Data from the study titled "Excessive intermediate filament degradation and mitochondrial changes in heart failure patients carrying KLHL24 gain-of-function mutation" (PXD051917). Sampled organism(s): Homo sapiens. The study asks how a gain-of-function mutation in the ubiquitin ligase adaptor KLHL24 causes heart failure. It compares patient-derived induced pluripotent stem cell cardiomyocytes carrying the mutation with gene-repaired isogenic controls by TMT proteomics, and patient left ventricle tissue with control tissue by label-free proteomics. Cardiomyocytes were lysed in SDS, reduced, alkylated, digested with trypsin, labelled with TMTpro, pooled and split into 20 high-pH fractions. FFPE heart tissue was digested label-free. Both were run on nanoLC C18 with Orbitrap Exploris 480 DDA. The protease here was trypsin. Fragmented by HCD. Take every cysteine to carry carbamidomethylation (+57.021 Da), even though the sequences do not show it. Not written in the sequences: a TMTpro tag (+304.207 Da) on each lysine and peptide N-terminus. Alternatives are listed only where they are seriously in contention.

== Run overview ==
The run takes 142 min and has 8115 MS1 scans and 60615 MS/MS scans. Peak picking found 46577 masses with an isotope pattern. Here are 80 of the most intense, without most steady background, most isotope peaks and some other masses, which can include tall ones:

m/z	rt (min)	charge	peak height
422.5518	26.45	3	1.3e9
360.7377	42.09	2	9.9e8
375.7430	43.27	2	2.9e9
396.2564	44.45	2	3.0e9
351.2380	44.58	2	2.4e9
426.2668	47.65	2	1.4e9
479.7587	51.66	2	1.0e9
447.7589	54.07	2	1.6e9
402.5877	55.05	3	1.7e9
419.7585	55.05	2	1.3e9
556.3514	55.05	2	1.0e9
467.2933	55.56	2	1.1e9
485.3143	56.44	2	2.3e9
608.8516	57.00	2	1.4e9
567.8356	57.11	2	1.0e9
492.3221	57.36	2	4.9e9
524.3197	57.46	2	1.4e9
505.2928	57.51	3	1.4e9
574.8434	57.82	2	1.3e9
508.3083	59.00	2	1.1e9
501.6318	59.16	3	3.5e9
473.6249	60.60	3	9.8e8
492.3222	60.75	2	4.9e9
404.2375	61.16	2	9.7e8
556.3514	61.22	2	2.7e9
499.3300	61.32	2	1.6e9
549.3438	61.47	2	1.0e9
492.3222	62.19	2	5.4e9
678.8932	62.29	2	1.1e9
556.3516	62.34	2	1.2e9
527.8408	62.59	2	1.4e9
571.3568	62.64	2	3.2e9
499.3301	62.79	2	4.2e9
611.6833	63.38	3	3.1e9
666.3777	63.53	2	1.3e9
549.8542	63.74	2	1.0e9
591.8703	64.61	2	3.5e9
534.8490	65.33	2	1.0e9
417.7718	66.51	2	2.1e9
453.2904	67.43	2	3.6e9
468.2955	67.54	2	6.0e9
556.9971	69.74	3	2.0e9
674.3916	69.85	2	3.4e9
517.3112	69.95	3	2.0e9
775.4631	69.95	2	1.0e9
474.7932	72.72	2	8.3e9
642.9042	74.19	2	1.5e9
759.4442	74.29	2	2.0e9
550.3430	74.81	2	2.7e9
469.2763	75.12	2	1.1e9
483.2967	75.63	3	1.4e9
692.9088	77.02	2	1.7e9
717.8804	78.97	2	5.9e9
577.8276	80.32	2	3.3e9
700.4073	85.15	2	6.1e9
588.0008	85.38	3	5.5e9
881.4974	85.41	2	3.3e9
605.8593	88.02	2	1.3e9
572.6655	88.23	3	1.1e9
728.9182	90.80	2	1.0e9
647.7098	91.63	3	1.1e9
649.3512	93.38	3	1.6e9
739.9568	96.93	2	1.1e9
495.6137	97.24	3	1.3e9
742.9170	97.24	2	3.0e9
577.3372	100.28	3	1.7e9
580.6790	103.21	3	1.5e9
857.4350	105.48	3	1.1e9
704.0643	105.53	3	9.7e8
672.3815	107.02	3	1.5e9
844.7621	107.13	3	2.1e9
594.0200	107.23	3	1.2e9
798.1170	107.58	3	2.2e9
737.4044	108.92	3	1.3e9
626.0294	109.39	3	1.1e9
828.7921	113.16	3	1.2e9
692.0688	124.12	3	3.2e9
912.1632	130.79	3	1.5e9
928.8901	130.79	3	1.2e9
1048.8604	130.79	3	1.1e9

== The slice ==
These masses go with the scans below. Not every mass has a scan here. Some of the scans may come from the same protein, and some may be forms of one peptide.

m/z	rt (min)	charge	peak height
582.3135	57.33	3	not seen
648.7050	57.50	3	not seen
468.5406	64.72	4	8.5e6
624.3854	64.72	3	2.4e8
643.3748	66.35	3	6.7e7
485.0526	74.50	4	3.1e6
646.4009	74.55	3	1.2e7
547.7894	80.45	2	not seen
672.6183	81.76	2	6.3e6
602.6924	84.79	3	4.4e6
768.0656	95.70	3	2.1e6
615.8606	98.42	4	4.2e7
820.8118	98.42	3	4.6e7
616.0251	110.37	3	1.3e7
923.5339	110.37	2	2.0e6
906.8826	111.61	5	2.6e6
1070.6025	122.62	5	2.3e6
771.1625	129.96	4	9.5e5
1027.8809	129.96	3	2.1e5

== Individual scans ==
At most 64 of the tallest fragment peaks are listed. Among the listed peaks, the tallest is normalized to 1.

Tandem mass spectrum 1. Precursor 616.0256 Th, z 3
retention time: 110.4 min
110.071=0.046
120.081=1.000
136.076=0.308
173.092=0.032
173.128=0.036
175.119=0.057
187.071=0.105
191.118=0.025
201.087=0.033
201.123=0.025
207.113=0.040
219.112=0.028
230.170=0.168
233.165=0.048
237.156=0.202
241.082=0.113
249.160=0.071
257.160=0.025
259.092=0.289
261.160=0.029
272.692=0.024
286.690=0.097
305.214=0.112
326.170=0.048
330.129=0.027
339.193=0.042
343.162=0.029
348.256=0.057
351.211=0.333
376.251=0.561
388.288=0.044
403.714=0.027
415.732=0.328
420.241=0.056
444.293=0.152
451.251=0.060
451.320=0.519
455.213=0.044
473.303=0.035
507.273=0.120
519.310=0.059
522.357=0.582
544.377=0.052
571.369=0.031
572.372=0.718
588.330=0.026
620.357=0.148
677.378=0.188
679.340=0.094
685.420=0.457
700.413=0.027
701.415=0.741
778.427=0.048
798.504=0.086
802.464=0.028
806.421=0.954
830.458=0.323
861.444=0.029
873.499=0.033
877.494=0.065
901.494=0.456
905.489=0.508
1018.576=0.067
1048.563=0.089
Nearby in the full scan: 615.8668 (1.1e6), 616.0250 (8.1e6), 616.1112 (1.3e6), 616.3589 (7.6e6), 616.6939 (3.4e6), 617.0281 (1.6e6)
Interpreted peaks: 451.320 -> y1, 522.357 -> y2, 685.420 -> y3, 798.504 -> y4, 376.251 -> b1, 473.303 -> b2, 572.372 -> b3, 701.415 -> b4, 830.458 -> b5, 901.494 -> b6, 1048.563 -> b7, 348.256 -> a1, 544.377 -> a3, 802.464 -> a5, 873.499 -> a6, 173.092 -> int(EA-CO), 191.118 -> int(AF-CO), 201.087 -> int(EA), 219.112 -> int(AF), 233.165 -> int(FL-CO), 241.082 -> int(EE-H2O), 259.092 -> int(EE), 261.160 -> int(FL), 326.170 -> int(PVE), 330.129 -> int(EEA), 455.213 -> int(PVEE), 120.081 -> imm. F, 136.076 -> imm. Y, 305.214 -> cleaved tag
Sequence: APVEEAFLYAK
How sure: secure
Other contenders: none
Source protein: Xaa-Pro aminopeptidase 3 (XPNPEP3, Q9NQH7)

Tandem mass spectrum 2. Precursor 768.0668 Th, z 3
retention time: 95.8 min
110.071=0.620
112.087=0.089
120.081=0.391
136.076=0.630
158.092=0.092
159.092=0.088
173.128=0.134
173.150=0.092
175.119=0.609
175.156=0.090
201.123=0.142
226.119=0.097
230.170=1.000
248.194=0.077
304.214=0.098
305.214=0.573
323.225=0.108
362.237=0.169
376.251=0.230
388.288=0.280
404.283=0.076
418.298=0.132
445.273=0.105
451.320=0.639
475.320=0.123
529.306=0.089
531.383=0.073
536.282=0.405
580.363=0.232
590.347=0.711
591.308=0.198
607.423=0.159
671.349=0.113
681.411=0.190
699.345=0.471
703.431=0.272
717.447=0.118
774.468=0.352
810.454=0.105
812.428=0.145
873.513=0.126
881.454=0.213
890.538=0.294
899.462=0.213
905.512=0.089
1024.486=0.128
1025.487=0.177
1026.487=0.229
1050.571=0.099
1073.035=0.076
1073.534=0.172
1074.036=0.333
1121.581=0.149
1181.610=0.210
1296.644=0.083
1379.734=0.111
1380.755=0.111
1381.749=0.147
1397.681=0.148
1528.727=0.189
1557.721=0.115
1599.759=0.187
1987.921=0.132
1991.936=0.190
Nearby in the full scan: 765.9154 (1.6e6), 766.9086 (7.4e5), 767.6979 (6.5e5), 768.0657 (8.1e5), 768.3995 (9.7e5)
Interpreted peaks: 175.119 -> y1, 607.423 -> y2, 304.214 -> y2²⁺, 890.538 -> y5, 1050.571 -> y6, 1181.610 -> y7, 591.308 -> y7²⁺, 1296.644 -> y8, 1397.681 -> y9, 699.345 -> y9²⁺, 1528.727 -> y10, 1599.759 -> y11, 362.237 -> b1, 475.320 -> b2, 590.347 -> b3, 703.431 -> b4, 774.468 -> b5, 905.512 -> b6, 1121.581 -> b8, 158.092 -> y1-NH3, 873.513 -> y5-NH3, 112.087 -> imm. R-NH3, 305.214 -> cleaved tag
Sequence: GLDIAMTDMCPGEKR
How sure: secure
Other contenders: none
Source protein: Peptidyl-prolyl cis-trans isomerase FKBP7 (FKBP7, Q9Y680)

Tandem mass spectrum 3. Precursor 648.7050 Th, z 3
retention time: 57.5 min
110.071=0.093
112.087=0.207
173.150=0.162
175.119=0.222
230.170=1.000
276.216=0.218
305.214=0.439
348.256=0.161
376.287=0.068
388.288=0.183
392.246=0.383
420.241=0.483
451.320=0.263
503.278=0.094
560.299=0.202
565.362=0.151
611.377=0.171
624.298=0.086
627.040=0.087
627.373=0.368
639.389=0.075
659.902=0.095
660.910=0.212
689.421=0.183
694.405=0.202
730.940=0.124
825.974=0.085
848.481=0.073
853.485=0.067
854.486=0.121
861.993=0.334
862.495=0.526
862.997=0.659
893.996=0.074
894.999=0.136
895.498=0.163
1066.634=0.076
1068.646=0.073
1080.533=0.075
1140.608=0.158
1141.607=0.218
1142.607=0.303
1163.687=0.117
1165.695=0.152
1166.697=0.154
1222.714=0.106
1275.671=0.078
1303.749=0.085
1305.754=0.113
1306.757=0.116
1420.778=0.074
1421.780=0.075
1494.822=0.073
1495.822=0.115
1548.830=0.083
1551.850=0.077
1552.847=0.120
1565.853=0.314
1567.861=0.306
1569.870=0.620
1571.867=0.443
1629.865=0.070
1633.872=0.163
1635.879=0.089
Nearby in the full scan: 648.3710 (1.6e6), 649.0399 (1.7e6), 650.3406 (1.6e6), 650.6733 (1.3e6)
Interpreted peaks: 451.320 -> y1, 565.362 -> y2, 694.405 -> y3, 660.910 -> y6²⁺, 689.421 -> y7²⁺, 420.241 -> b1, 624.298 -> b3, 503.278 -> b2-CH4SO, 560.299 -> b3-CH4SO, 392.246 -> a1, 627.373 -> parent-CH4SO³⁺, 305.214 -> cleaved tag
Sequence: DM[Oxidation]GPPKENK
How sure: secure
Other contenders: none
Source protein: Microtubule-associated protein 4 (MAP4, P27816)

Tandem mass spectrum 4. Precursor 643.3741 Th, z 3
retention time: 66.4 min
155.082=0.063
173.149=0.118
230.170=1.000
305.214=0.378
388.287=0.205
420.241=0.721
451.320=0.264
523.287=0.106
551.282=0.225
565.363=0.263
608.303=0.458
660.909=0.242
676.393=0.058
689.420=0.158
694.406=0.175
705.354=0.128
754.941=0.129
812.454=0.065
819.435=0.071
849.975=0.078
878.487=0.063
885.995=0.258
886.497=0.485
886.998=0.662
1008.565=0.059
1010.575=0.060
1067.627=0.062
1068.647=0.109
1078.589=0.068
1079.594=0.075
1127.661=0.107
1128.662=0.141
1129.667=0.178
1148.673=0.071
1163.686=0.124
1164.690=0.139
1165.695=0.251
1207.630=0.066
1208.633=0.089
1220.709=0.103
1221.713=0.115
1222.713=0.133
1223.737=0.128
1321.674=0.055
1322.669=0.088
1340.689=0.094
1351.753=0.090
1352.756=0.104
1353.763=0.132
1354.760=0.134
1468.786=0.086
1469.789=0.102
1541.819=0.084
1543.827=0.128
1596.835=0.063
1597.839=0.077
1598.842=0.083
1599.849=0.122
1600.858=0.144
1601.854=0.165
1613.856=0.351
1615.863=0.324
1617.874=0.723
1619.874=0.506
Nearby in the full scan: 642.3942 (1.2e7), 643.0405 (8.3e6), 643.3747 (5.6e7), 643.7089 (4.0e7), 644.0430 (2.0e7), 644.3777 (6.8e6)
Relative to scan 3, the neutral mass is about 15.99 Da lighter. Shared peaks include scan 3's b1, y1, y2, y3, y6²⁺ and y7²⁺. Moved by the same mass: scan 3's b3 to 608.303.
Interpreted peaks: 451.320 -> y1, 565.363 -> y2, 694.406 -> y3, 660.909 -> y6²⁺, 689.420 -> y7²⁺, 754.941 -> y8²⁺, 420.241 -> b1, 551.282 -> b2, 608.303 -> b3, 705.354 -> b4, 676.393 -> y3-H2O, 523.287 -> a2, 305.214 -> cleaved tag
Sequence: DMGPPKENK
How sure: secure
Other contenders: none
Source protein: Microtubule-associated protein 4 (MAP4, P27816)

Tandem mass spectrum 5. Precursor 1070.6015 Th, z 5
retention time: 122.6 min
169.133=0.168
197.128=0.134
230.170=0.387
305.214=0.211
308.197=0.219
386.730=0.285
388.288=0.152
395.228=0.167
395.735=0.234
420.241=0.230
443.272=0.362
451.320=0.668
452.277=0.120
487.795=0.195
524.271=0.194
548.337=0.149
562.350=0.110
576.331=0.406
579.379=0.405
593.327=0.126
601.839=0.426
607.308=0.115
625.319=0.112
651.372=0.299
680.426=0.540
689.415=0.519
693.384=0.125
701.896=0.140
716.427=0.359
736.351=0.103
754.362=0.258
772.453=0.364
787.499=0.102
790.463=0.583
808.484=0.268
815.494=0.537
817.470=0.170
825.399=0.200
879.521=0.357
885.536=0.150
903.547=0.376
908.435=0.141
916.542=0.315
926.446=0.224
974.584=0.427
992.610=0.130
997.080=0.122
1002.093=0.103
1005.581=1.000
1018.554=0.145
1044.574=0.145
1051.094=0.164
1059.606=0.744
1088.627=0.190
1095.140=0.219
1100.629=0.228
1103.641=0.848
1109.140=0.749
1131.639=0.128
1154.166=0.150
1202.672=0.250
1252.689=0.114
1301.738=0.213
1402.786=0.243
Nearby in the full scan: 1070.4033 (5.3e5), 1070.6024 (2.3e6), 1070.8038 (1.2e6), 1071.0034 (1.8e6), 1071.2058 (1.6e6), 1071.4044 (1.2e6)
Interpreted peaks: 451.320 -> y1, 579.379 -> y2, 680.426 -> y3, 808.484 -> y4, 879.521 -> y5, 992.610 -> y6, 1252.689 -> y8, 1005.581 -> y12²⁺, 1103.641 -> y14²⁺, 1154.166 -> y15²⁺, 1044.574 -> y23³⁺, 420.241 -> b1, 576.331 -> b3, 689.415 -> b4, 790.463 -> b5, 903.547 -> b6, 974.584 -> b7, 1088.627 -> b8, 1202.672 -> b9, 1301.738 -> b10, 1402.786 -> b11, 1002.093 -> b14²⁺, 1059.606 -> b15²⁺, 1109.140 -> b16²⁺, 562.350 -> y2-NH3, 772.453 -> b5-H2O, 885.536 -> b6-H2O, 1051.094 -> b15-NH3²⁺, 1100.629 -> b16-NH3²⁺, 548.337 -> a3, 169.133 -> int(VP-CO), 197.128 -> int(VP), 308.197 -> int(PPL), 395.228 -> int(PPLS), 524.271 -> int(PPLSE), 625.319 -> int(PPLSET), 716.427 -> int(PAKD), 815.494 -> int(PAKDV), 1018.554 -> int(PIKDME), 305.214 -> cleaved tag
Sequence: DGVLTLANNVTPAKDVPPLSETEATPVPIKDMEIAQTQK as its M+1 isotope
How sure: secure
Other contenders: none
Source protein: Microtubule-associated protein 4 (MAP4, P27816)

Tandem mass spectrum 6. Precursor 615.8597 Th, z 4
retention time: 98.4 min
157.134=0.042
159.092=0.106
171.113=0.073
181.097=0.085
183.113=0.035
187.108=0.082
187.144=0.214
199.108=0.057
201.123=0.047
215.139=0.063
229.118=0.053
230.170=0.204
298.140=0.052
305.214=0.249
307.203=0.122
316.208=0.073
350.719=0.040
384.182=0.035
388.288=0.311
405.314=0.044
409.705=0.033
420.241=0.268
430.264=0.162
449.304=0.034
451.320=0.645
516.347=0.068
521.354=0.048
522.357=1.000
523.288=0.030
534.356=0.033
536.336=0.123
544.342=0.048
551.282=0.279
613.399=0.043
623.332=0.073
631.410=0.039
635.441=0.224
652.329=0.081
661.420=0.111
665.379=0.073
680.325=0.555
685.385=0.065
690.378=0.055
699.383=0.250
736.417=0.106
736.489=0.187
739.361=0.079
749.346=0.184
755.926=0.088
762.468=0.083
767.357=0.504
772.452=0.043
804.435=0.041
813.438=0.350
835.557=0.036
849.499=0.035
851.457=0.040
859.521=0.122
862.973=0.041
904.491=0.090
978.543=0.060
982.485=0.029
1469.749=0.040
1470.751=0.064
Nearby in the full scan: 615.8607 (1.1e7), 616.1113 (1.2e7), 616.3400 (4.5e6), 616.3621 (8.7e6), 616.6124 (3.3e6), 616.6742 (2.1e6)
Interpreted peaks: 451.320 -> y1, 522.357 -> y2, 635.441 -> y3, 736.489 -> y4, 835.557 -> y5, 420.241 -> b1, 551.282 -> b2, 680.325 -> b3, 767.357 -> b4, 699.383 -> b7²⁺, 755.926 -> b8²⁺, 813.438 -> b9²⁺, 862.973 -> b10²⁺, 749.346 -> b4-H2O, 690.378 -> b7-H2O²⁺, 804.435 -> b9-H2O²⁺, 904.491 -> b11-H2O²⁺, 523.288 -> a2, 652.329 -> a3, 739.361 -> a4, 171.113 -> int(PT-CO), 181.097 -> int(PT-H2O), 183.113 -> int(VT-H2O), 187.144 -> int(TL-CO), 199.108 -> int(PT), 201.123 -> int(VT), 215.139 -> int(TL), 229.118 -> int(LD), 516.347 -> int(TK-H2O), 534.356 -> int(TK), 613.399 -> int(PTK-H2O), 631.410 -> int(PTK), 661.420 -> int(KLD), 762.468 -> int(TKLD), 859.521 -> int(PTKLD), 305.214 -> cleaved tag
Sequence: DMESPTKLDVTLAK
How sure: secure
Other contenders: none
Source protein: Microtubule-associated protein 4 (MAP4, P27816)

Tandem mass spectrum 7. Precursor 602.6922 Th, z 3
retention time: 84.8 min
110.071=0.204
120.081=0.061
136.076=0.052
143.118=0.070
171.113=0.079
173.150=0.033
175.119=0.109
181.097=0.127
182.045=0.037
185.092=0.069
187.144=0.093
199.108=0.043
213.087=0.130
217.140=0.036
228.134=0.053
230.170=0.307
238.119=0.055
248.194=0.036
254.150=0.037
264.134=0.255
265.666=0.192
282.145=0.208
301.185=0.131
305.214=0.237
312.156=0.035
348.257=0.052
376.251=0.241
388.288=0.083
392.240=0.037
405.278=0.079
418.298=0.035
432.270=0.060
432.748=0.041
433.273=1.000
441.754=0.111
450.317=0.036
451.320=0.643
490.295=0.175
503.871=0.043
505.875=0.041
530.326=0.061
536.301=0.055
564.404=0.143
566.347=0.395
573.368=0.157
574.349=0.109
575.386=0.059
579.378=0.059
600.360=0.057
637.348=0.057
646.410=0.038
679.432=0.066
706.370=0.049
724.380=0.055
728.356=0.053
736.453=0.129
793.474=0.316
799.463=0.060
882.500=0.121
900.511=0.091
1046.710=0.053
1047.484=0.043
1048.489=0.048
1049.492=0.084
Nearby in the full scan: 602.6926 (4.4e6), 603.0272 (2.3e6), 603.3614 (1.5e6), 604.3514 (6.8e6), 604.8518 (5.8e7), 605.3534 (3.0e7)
Interpreted peaks: 451.320 -> y1, 566.347 -> y2, 679.432 -> y3, 736.453 -> y4, 793.474 -> y5, 433.273 -> b1, 530.326 -> b2, 799.463 -> b5, 900.511 -> b6, 882.500 -> b6-H2O, 405.278 -> a1, 573.368 -> a3, 143.118 -> int(IG-CO), 171.113 -> int(IG), 181.097 -> int(PT-H2O), 199.108 -> int(PT), 228.134 -> int(IGG), 305.214 -> cleaved tag
Sequence: QPAPTTIGGLN[Deamidated]K
How sure: secure
Other contenders: none
Source protein: Microtubule-associated protein 4 (MAP4, P27816)

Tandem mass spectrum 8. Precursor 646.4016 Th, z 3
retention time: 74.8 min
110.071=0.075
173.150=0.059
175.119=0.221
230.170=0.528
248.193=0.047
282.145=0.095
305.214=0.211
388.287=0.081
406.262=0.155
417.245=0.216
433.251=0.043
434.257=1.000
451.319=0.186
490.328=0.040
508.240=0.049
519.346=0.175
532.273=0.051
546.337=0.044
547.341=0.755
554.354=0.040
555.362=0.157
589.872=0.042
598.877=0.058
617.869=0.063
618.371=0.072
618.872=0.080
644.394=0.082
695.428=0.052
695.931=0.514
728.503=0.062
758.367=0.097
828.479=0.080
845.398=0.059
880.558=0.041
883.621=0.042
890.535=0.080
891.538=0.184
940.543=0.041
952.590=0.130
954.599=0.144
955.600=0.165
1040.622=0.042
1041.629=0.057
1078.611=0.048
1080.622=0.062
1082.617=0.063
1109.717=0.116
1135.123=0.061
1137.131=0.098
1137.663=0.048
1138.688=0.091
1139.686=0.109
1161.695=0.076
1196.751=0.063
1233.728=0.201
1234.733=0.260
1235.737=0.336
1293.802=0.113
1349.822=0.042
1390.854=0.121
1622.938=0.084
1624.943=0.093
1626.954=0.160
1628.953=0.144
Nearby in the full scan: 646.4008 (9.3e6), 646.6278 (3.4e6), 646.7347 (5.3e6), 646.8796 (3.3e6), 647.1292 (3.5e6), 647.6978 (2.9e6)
Interpreted peaks: 451.319 -> y1, 883.621 -> y2, 1109.717 -> y4, 555.362 -> y4²⁺, 1196.751 -> y5, 598.877 -> y5²⁺, 1293.802 -> y6, 1390.854 -> y7, 695.931 -> y7²⁺, 434.257 -> b1, 547.341 -> b2, 644.394 -> b3, 828.479 -> b5, 589.872 -> y5-H2O²⁺, 406.262 -> a1, 519.346 -> a2, 282.145 -> int(PPS), 508.240 -> int(PPSPE), 940.543 -> int(PPSPEK), 305.214 -> cleaved tag
Sequence: ELPPSPEKK
How sure: secure
Other contenders: none
Source protein: Microtubule-associated protein 4 (MAP4, P27816)

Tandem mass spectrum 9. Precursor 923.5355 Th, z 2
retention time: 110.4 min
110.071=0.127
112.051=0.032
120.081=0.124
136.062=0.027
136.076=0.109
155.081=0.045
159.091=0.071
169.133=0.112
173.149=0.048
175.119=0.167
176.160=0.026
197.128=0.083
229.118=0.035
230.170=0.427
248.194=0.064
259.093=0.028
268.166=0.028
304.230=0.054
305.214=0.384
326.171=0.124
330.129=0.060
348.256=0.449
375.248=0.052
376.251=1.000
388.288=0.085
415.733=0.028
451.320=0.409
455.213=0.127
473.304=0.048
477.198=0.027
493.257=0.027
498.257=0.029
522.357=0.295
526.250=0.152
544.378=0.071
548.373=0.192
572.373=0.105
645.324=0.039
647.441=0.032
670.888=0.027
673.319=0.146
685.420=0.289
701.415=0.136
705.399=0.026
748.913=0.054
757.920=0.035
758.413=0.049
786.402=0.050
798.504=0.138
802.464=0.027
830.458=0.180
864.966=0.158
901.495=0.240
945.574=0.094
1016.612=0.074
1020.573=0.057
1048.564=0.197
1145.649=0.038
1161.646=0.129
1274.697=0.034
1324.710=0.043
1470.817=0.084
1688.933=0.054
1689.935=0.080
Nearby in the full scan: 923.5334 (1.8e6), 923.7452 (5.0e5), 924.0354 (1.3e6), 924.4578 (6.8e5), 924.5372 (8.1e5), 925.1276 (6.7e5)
The same neutral mass as scan 1, in a different charge state and at about the same time. Recurring here: scan 1's b4, b5, b6, b7, y1, y2, y3 and y4.
Interpreted peaks: 451.320 -> y1, 522.357 -> y2, 685.420 -> y3, 798.504 -> y4, 945.574 -> y5, 1016.612 -> y6, 1145.649 -> y7, 1274.697 -> y8, 1470.817 -> y10, 376.251 -> b1, 473.304 -> b2, 572.373 -> b3, 701.415 -> b4, 830.458 -> b5, 901.495 -> b6, 1048.564 -> b7, 1161.646 -> b8, 1324.710 -> b9, 348.256 -> a1, 544.378 -> a3, 802.464 -> a5, 1020.573 -> a7, 169.133 -> int(PV-CO), 197.128 -> int(PV), 229.118 -> int(VE), 259.093 -> int(EE), 326.171 -> int(PVE), 330.129 -> int(EEA), 455.213 -> int(PVEE), 477.198 -> int(EEAF), 526.250 -> int(PVEEA), 673.319 -> int(PVEEAF), 120.081 -> imm. F, 136.076 -> imm. Y, 305.214 -> cleaved tag
Sequence: APVEEAFLYAK
How sure: secure
Other contenders: none
Source protein: Xaa-Pro aminopeptidase 3 (XPNPEP3, Q9NQH7)

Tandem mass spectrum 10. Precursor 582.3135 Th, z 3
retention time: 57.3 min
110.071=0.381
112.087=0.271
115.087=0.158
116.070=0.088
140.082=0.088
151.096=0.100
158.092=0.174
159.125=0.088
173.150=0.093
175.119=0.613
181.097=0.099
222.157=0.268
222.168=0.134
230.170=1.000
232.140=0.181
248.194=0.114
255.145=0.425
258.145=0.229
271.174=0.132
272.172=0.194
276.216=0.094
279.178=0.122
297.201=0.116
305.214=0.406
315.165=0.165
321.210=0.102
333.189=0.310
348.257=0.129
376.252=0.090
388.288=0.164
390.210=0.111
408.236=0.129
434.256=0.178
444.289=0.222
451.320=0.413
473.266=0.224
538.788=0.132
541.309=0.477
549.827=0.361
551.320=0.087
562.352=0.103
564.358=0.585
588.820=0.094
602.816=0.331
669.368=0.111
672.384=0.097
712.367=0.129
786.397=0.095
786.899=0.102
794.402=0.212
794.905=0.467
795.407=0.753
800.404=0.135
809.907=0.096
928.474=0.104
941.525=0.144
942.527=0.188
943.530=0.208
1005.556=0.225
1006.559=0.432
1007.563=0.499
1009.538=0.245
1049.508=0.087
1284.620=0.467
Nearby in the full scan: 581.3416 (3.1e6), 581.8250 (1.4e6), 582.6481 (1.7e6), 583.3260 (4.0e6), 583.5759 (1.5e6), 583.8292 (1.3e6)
Interpreted peaks: 175.119 -> y1, 272.172 -> y2, 541.309 -> y5, 669.368 -> y6, 800.404 -> y7, 928.474 -> y8, 1284.620 -> y11, 473.266 -> b5²⁺, 538.788 -> b6²⁺, 602.816 -> b7²⁺, 158.092 -> y1-NH3, 255.145 -> y2-NH3, 271.174 -> b2-NH3²⁺, 672.384 -> b3-NH3, 112.087 -> imm. R-NH3, 305.214 -> cleaved tag
Sequence: RPMQQMQPTAPR
How sure: secure
Other contenders: none
Source protein: RNA-binding protein 33 (RBM33, Q96EV2)

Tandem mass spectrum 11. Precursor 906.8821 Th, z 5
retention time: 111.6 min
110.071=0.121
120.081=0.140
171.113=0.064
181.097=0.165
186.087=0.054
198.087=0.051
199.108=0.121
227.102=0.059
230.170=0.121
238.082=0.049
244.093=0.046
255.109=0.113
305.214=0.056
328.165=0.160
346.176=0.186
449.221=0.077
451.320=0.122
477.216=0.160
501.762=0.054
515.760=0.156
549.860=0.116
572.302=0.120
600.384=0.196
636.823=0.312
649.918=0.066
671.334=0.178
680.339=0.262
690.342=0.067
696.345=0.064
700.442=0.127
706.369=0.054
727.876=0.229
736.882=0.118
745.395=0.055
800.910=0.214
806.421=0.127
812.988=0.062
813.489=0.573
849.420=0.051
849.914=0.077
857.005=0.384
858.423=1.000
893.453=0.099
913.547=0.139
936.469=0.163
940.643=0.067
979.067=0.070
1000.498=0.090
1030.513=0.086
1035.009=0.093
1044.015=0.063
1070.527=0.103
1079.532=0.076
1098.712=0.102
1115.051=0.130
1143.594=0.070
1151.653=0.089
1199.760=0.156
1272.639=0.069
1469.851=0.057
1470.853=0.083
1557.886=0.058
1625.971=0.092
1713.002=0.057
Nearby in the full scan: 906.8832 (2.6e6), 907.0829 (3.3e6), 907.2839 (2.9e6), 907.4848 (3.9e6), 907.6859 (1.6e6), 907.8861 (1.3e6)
Interpreted peaks: 451.320 -> y1, 940.643 -> y3, 1098.712 -> y5, 549.860 -> y5²⁺, 1199.760 -> y6, 600.384 -> y6²⁺, 649.918 -> y7²⁺, 700.442 -> y8²⁺, 1625.971 -> y10, 813.489 -> y10²⁺, 1713.002 -> y11, 857.005 -> y11²⁺, 913.547 -> y12²⁺, 979.067 -> y13²⁺, 1151.653 -> y16²⁺, 806.421 -> b5, 893.453 -> b6, 1030.513 -> b7, 515.760 -> b7²⁺, 1143.594 -> b8, 572.302 -> b8²⁺, 1272.639 -> b9, 636.823 -> b9²⁺, 680.339 -> b10²⁺, 736.882 -> b11²⁺, 800.910 -> b12²⁺, 858.423 -> b13²⁺, 936.469 -> b15²⁺, 1000.498 -> b16²⁺, 1044.015 -> b17²⁺, 1079.532 -> b18²⁺, 1115.051 -> b19²⁺, 671.334 -> b10-H2O²⁺, 727.876 -> b11-H2O²⁺, 849.420 -> b13-H2O²⁺, 849.914 -> b13-NH3²⁺, 1035.009 -> b17-H2O²⁺, 1070.527 -> b18-H2O²⁺, 171.113 -> int(PT-CO), 181.097 -> int(PT-H2O), 186.087 -> int(GQ), 199.108 -> int(PT), 227.102 -> int(PE), 244.093 -> int(QD), 328.165 -> int(PTF-H2O), 346.176 -> int(PTF), 477.216 -> int(PTFM), 110.071 -> imm. H, 120.081 -> imm. F, 305.214 -> cleaved tag
Sequence: GISEDSHLESLQDVGQSAAPTFMISPETVTGTGKK
How sure: secure
Other contenders: none
Source protein: Microtubule-associated protein 4 (MAP4, P27816)

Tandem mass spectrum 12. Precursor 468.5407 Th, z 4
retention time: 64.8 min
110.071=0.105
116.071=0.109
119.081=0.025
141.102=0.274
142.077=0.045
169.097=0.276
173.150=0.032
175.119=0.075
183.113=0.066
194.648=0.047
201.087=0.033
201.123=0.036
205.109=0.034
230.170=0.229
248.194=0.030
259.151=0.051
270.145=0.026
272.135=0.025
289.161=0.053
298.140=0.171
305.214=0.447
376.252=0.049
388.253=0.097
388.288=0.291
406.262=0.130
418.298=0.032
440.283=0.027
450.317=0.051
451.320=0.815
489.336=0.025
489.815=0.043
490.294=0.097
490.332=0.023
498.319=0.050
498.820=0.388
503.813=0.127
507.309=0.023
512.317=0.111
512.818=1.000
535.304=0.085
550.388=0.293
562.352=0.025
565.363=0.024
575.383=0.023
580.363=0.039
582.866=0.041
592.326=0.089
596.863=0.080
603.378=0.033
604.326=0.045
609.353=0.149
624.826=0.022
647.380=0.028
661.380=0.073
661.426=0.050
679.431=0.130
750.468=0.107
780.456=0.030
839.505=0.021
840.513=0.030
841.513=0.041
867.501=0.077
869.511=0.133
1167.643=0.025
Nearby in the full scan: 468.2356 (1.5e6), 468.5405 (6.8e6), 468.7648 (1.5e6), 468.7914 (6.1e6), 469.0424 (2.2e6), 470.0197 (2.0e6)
Interpreted peaks: 451.320 -> y1, 550.388 -> y2, 679.431 -> y3, 750.468 -> y4, 406.262 -> b1, 535.304 -> b2, 592.326 -> b3, 512.818 -> b4²⁺, 596.863 -> b6²⁺, 661.380 -> b7²⁺, 661.426 -> y3-H2O, 503.813 -> b4-H2O²⁺, 507.309 -> a2, 141.102 -> int(PA-CO), 169.097 -> int(PA), 201.087 -> int(AE), 298.140 -> int(PAE), 490.332 -> int(GK), 305.214 -> cleaved tag
Sequence: TEGKPAEVK
How sure: secure
Other contenders: none
Source protein: Microtubule-associated protein 4 (MAP4, P27816)

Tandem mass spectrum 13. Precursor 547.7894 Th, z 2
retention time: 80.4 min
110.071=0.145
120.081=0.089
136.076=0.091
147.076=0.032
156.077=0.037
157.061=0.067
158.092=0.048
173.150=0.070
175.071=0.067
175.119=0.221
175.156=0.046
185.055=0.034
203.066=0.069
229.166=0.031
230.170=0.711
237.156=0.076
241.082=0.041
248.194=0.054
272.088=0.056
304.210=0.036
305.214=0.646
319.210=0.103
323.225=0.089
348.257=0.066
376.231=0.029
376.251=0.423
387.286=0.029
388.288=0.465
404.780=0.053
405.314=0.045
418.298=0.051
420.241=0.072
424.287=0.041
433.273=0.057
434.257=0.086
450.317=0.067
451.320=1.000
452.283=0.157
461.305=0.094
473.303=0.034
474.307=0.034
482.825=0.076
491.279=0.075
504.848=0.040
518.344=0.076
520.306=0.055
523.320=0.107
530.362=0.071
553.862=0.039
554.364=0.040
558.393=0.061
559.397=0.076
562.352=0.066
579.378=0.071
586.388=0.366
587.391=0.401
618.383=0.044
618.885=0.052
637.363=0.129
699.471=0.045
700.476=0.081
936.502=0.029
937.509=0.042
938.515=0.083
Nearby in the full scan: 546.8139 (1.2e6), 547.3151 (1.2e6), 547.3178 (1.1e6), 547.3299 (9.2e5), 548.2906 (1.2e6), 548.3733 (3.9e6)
Interpreted peaks: none
Sequence: no reliable match

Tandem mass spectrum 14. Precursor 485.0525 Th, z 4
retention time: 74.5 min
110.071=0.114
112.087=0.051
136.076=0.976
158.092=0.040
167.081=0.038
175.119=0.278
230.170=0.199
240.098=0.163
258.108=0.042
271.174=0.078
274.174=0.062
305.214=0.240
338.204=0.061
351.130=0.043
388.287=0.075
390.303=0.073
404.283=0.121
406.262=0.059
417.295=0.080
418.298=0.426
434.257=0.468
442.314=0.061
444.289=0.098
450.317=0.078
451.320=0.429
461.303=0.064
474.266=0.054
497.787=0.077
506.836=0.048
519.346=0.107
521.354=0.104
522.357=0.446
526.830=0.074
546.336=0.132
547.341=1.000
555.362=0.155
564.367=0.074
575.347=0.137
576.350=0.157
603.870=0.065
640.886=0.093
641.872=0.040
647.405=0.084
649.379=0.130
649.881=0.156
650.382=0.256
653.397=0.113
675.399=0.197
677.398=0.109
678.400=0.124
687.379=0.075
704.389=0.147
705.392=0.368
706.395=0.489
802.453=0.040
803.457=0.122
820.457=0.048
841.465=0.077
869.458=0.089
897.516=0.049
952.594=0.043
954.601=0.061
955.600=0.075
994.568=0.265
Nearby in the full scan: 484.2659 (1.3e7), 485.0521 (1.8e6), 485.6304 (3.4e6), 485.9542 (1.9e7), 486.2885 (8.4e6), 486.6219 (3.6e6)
The same neutral mass as scan 8, in a different charge state and at about the same time. Recurring here: scan 8's b1, b2, y1 and y4²⁺.
Interpreted peaks: 451.320 -> y1, 442.314 -> y2²⁺, 506.836 -> y3²⁺, 555.362 -> y4²⁺, 647.405 -> y6²⁺, 434.257 -> b1, 547.341 -> b2, 406.262 -> a1, 519.346 -> a2, 305.214 -> cleaved tag
Sequence: ELPPSPEKK
How sure: secure
Other contenders: none
Source protein: Microtubule-associated protein 4 (MAP4, P27816)

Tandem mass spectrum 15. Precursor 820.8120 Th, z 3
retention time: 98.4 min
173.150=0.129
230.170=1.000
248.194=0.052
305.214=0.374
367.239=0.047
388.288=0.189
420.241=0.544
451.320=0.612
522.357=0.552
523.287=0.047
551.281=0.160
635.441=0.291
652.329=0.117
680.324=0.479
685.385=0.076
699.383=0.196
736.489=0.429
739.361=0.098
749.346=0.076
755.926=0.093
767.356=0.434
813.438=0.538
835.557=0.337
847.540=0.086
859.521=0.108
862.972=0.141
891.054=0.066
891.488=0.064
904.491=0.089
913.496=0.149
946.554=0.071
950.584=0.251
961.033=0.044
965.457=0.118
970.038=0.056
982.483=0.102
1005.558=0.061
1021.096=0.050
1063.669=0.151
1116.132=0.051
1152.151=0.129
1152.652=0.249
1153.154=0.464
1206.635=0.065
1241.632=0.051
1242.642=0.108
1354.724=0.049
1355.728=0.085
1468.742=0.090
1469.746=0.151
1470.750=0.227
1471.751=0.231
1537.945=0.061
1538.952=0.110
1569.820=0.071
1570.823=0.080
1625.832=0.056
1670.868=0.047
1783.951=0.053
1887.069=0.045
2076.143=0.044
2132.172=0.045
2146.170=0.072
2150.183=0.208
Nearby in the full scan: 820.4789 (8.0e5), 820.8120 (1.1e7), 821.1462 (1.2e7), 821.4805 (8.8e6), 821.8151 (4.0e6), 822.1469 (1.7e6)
Same neutral mass as scan 6, in a different charge state and at about the same time. Shared peaks include scan 6's b8²⁺, b9²⁺, b10²⁺, y1, y2, y3, y4 and y5.
Interpreted peaks: 451.320 -> y1, 522.357 -> y2, 635.441 -> y3, 736.489 -> y4, 835.557 -> y5, 950.584 -> y6, 1063.669 -> y7, 847.540 -> y10²⁺, 891.054 -> y11²⁺, 1021.096 -> y13²⁺, 420.241 -> b1, 551.281 -> b2, 680.324 -> b3, 767.356 -> b4, 965.457 -> b6, 699.383 -> b7²⁺, 755.926 -> b8²⁺, 813.438 -> b9²⁺, 862.972 -> b10²⁺, 913.496 -> b11²⁺, 970.038 -> b12²⁺, 1005.558 -> b13²⁺, 749.346 -> b4-H2O, 904.491 -> b11-H2O²⁺, 961.033 -> b12-H2O²⁺, 523.287 -> a2, 652.329 -> a3, 739.361 -> a4, 859.521 -> int(PTKLD), 305.214 -> cleaved tag
Sequence: DMESPTKLDVTLAK
How sure: secure
Other contenders: none
Source protein: Microtubule-associated protein 4 (MAP4, P27816)

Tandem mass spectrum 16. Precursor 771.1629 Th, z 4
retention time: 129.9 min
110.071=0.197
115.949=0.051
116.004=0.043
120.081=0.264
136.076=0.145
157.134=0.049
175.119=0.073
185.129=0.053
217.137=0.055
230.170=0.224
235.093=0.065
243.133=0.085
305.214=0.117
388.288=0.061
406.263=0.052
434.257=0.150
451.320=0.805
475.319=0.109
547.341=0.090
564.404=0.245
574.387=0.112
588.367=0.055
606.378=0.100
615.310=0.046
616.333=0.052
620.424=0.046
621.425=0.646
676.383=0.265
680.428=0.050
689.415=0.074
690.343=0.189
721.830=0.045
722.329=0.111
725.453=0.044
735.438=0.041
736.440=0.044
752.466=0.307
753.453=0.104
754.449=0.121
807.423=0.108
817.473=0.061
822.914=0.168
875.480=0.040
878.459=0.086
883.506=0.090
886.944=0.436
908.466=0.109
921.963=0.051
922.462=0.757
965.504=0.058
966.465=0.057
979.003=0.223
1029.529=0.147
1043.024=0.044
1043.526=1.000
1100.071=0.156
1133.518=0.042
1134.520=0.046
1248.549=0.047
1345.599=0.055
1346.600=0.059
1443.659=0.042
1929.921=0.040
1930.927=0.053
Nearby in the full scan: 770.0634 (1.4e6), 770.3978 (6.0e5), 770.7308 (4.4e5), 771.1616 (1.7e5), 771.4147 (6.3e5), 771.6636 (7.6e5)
Interpreted peaks: 451.320 -> y1, 564.404 -> y2, 621.425 -> y3, 752.466 -> y4, 883.506 -> y5, 434.257 -> b1, 547.341 -> b2, 676.383 -> b3, 807.423 -> b4, 878.459 -> b5, 690.343 -> b9²⁺, 822.914 -> b12²⁺, 886.944 -> b13²⁺, 922.462 -> b14²⁺, 979.003 -> b15²⁺, 1043.526 -> b16²⁺, 1100.071 -> b17²⁺, 735.438 -> y4-NH3, 406.263 -> a1, 157.134 -> int(AL-CO), 185.129 -> int(AL), 243.133 -> int(IE), 305.214 -> cleaved tag
Sequence: EIEMASEERPPAQALEIMMGLK
How sure: secure
Other contenders: none
Source protein: Microtubule-associated protein 4 (MAP4, P27816)

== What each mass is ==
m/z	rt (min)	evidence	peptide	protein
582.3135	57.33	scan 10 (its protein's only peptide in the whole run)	RPMQQMQPTAPR	RBM33 (rests on one peptide)
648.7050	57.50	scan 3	DM[Oxidation]GPPKENK	MAP4
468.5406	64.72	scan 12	TEGKPAEVK	MAP4
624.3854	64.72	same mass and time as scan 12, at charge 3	TEGKPAEVK	MAP4
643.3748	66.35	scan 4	DMGPPKENK	MAP4
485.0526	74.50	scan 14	ELPPSPEKK	MAP4
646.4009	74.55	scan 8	ELPPSPEKK	MAP4
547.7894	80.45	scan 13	not assigned	-
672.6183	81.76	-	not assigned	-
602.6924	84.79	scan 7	QPAPTTIGGLN[Deamidated]K	MAP4
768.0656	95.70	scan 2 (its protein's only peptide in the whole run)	GLDIAMTDMCPGEKR	FKBP7 (rests on one peptide)
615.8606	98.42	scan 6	DMESPTKLDVTLAK	MAP4
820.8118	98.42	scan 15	DMESPTKLDVTLAK	MAP4
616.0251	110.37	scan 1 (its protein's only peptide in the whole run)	APVEEAFLYAK	XPNPEP3 (rests on one peptide)
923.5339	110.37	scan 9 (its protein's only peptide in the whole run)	APVEEAFLYAK	XPNPEP3 (rests on one peptide)
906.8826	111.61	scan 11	GISEDSHLESLQDVGQSAAPTFMISPETVTGTGKK	MAP4
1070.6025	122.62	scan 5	DGVLTLANNVTPAKDVPPLSETEATPVPIKDMEIAQTQK as its M+1 isotope	MAP4
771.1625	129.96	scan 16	EIEMASEERPPAQALEIMMGLK	MAP4
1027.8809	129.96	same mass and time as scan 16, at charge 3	EIEMASEERPPAQALEIMMGLK	MAP4

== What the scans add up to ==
- Scans 3, 4, 5, 6, 7, 8, 11, 12, 14, 15 and 16: 8 peptides of Microtubule-associated protein 4 (MAP4, P27816). These scans cover residues 225-246, 277-290, 369-377, 561-634, 692-700, 727-738 and 839-847 of its 1152 residues.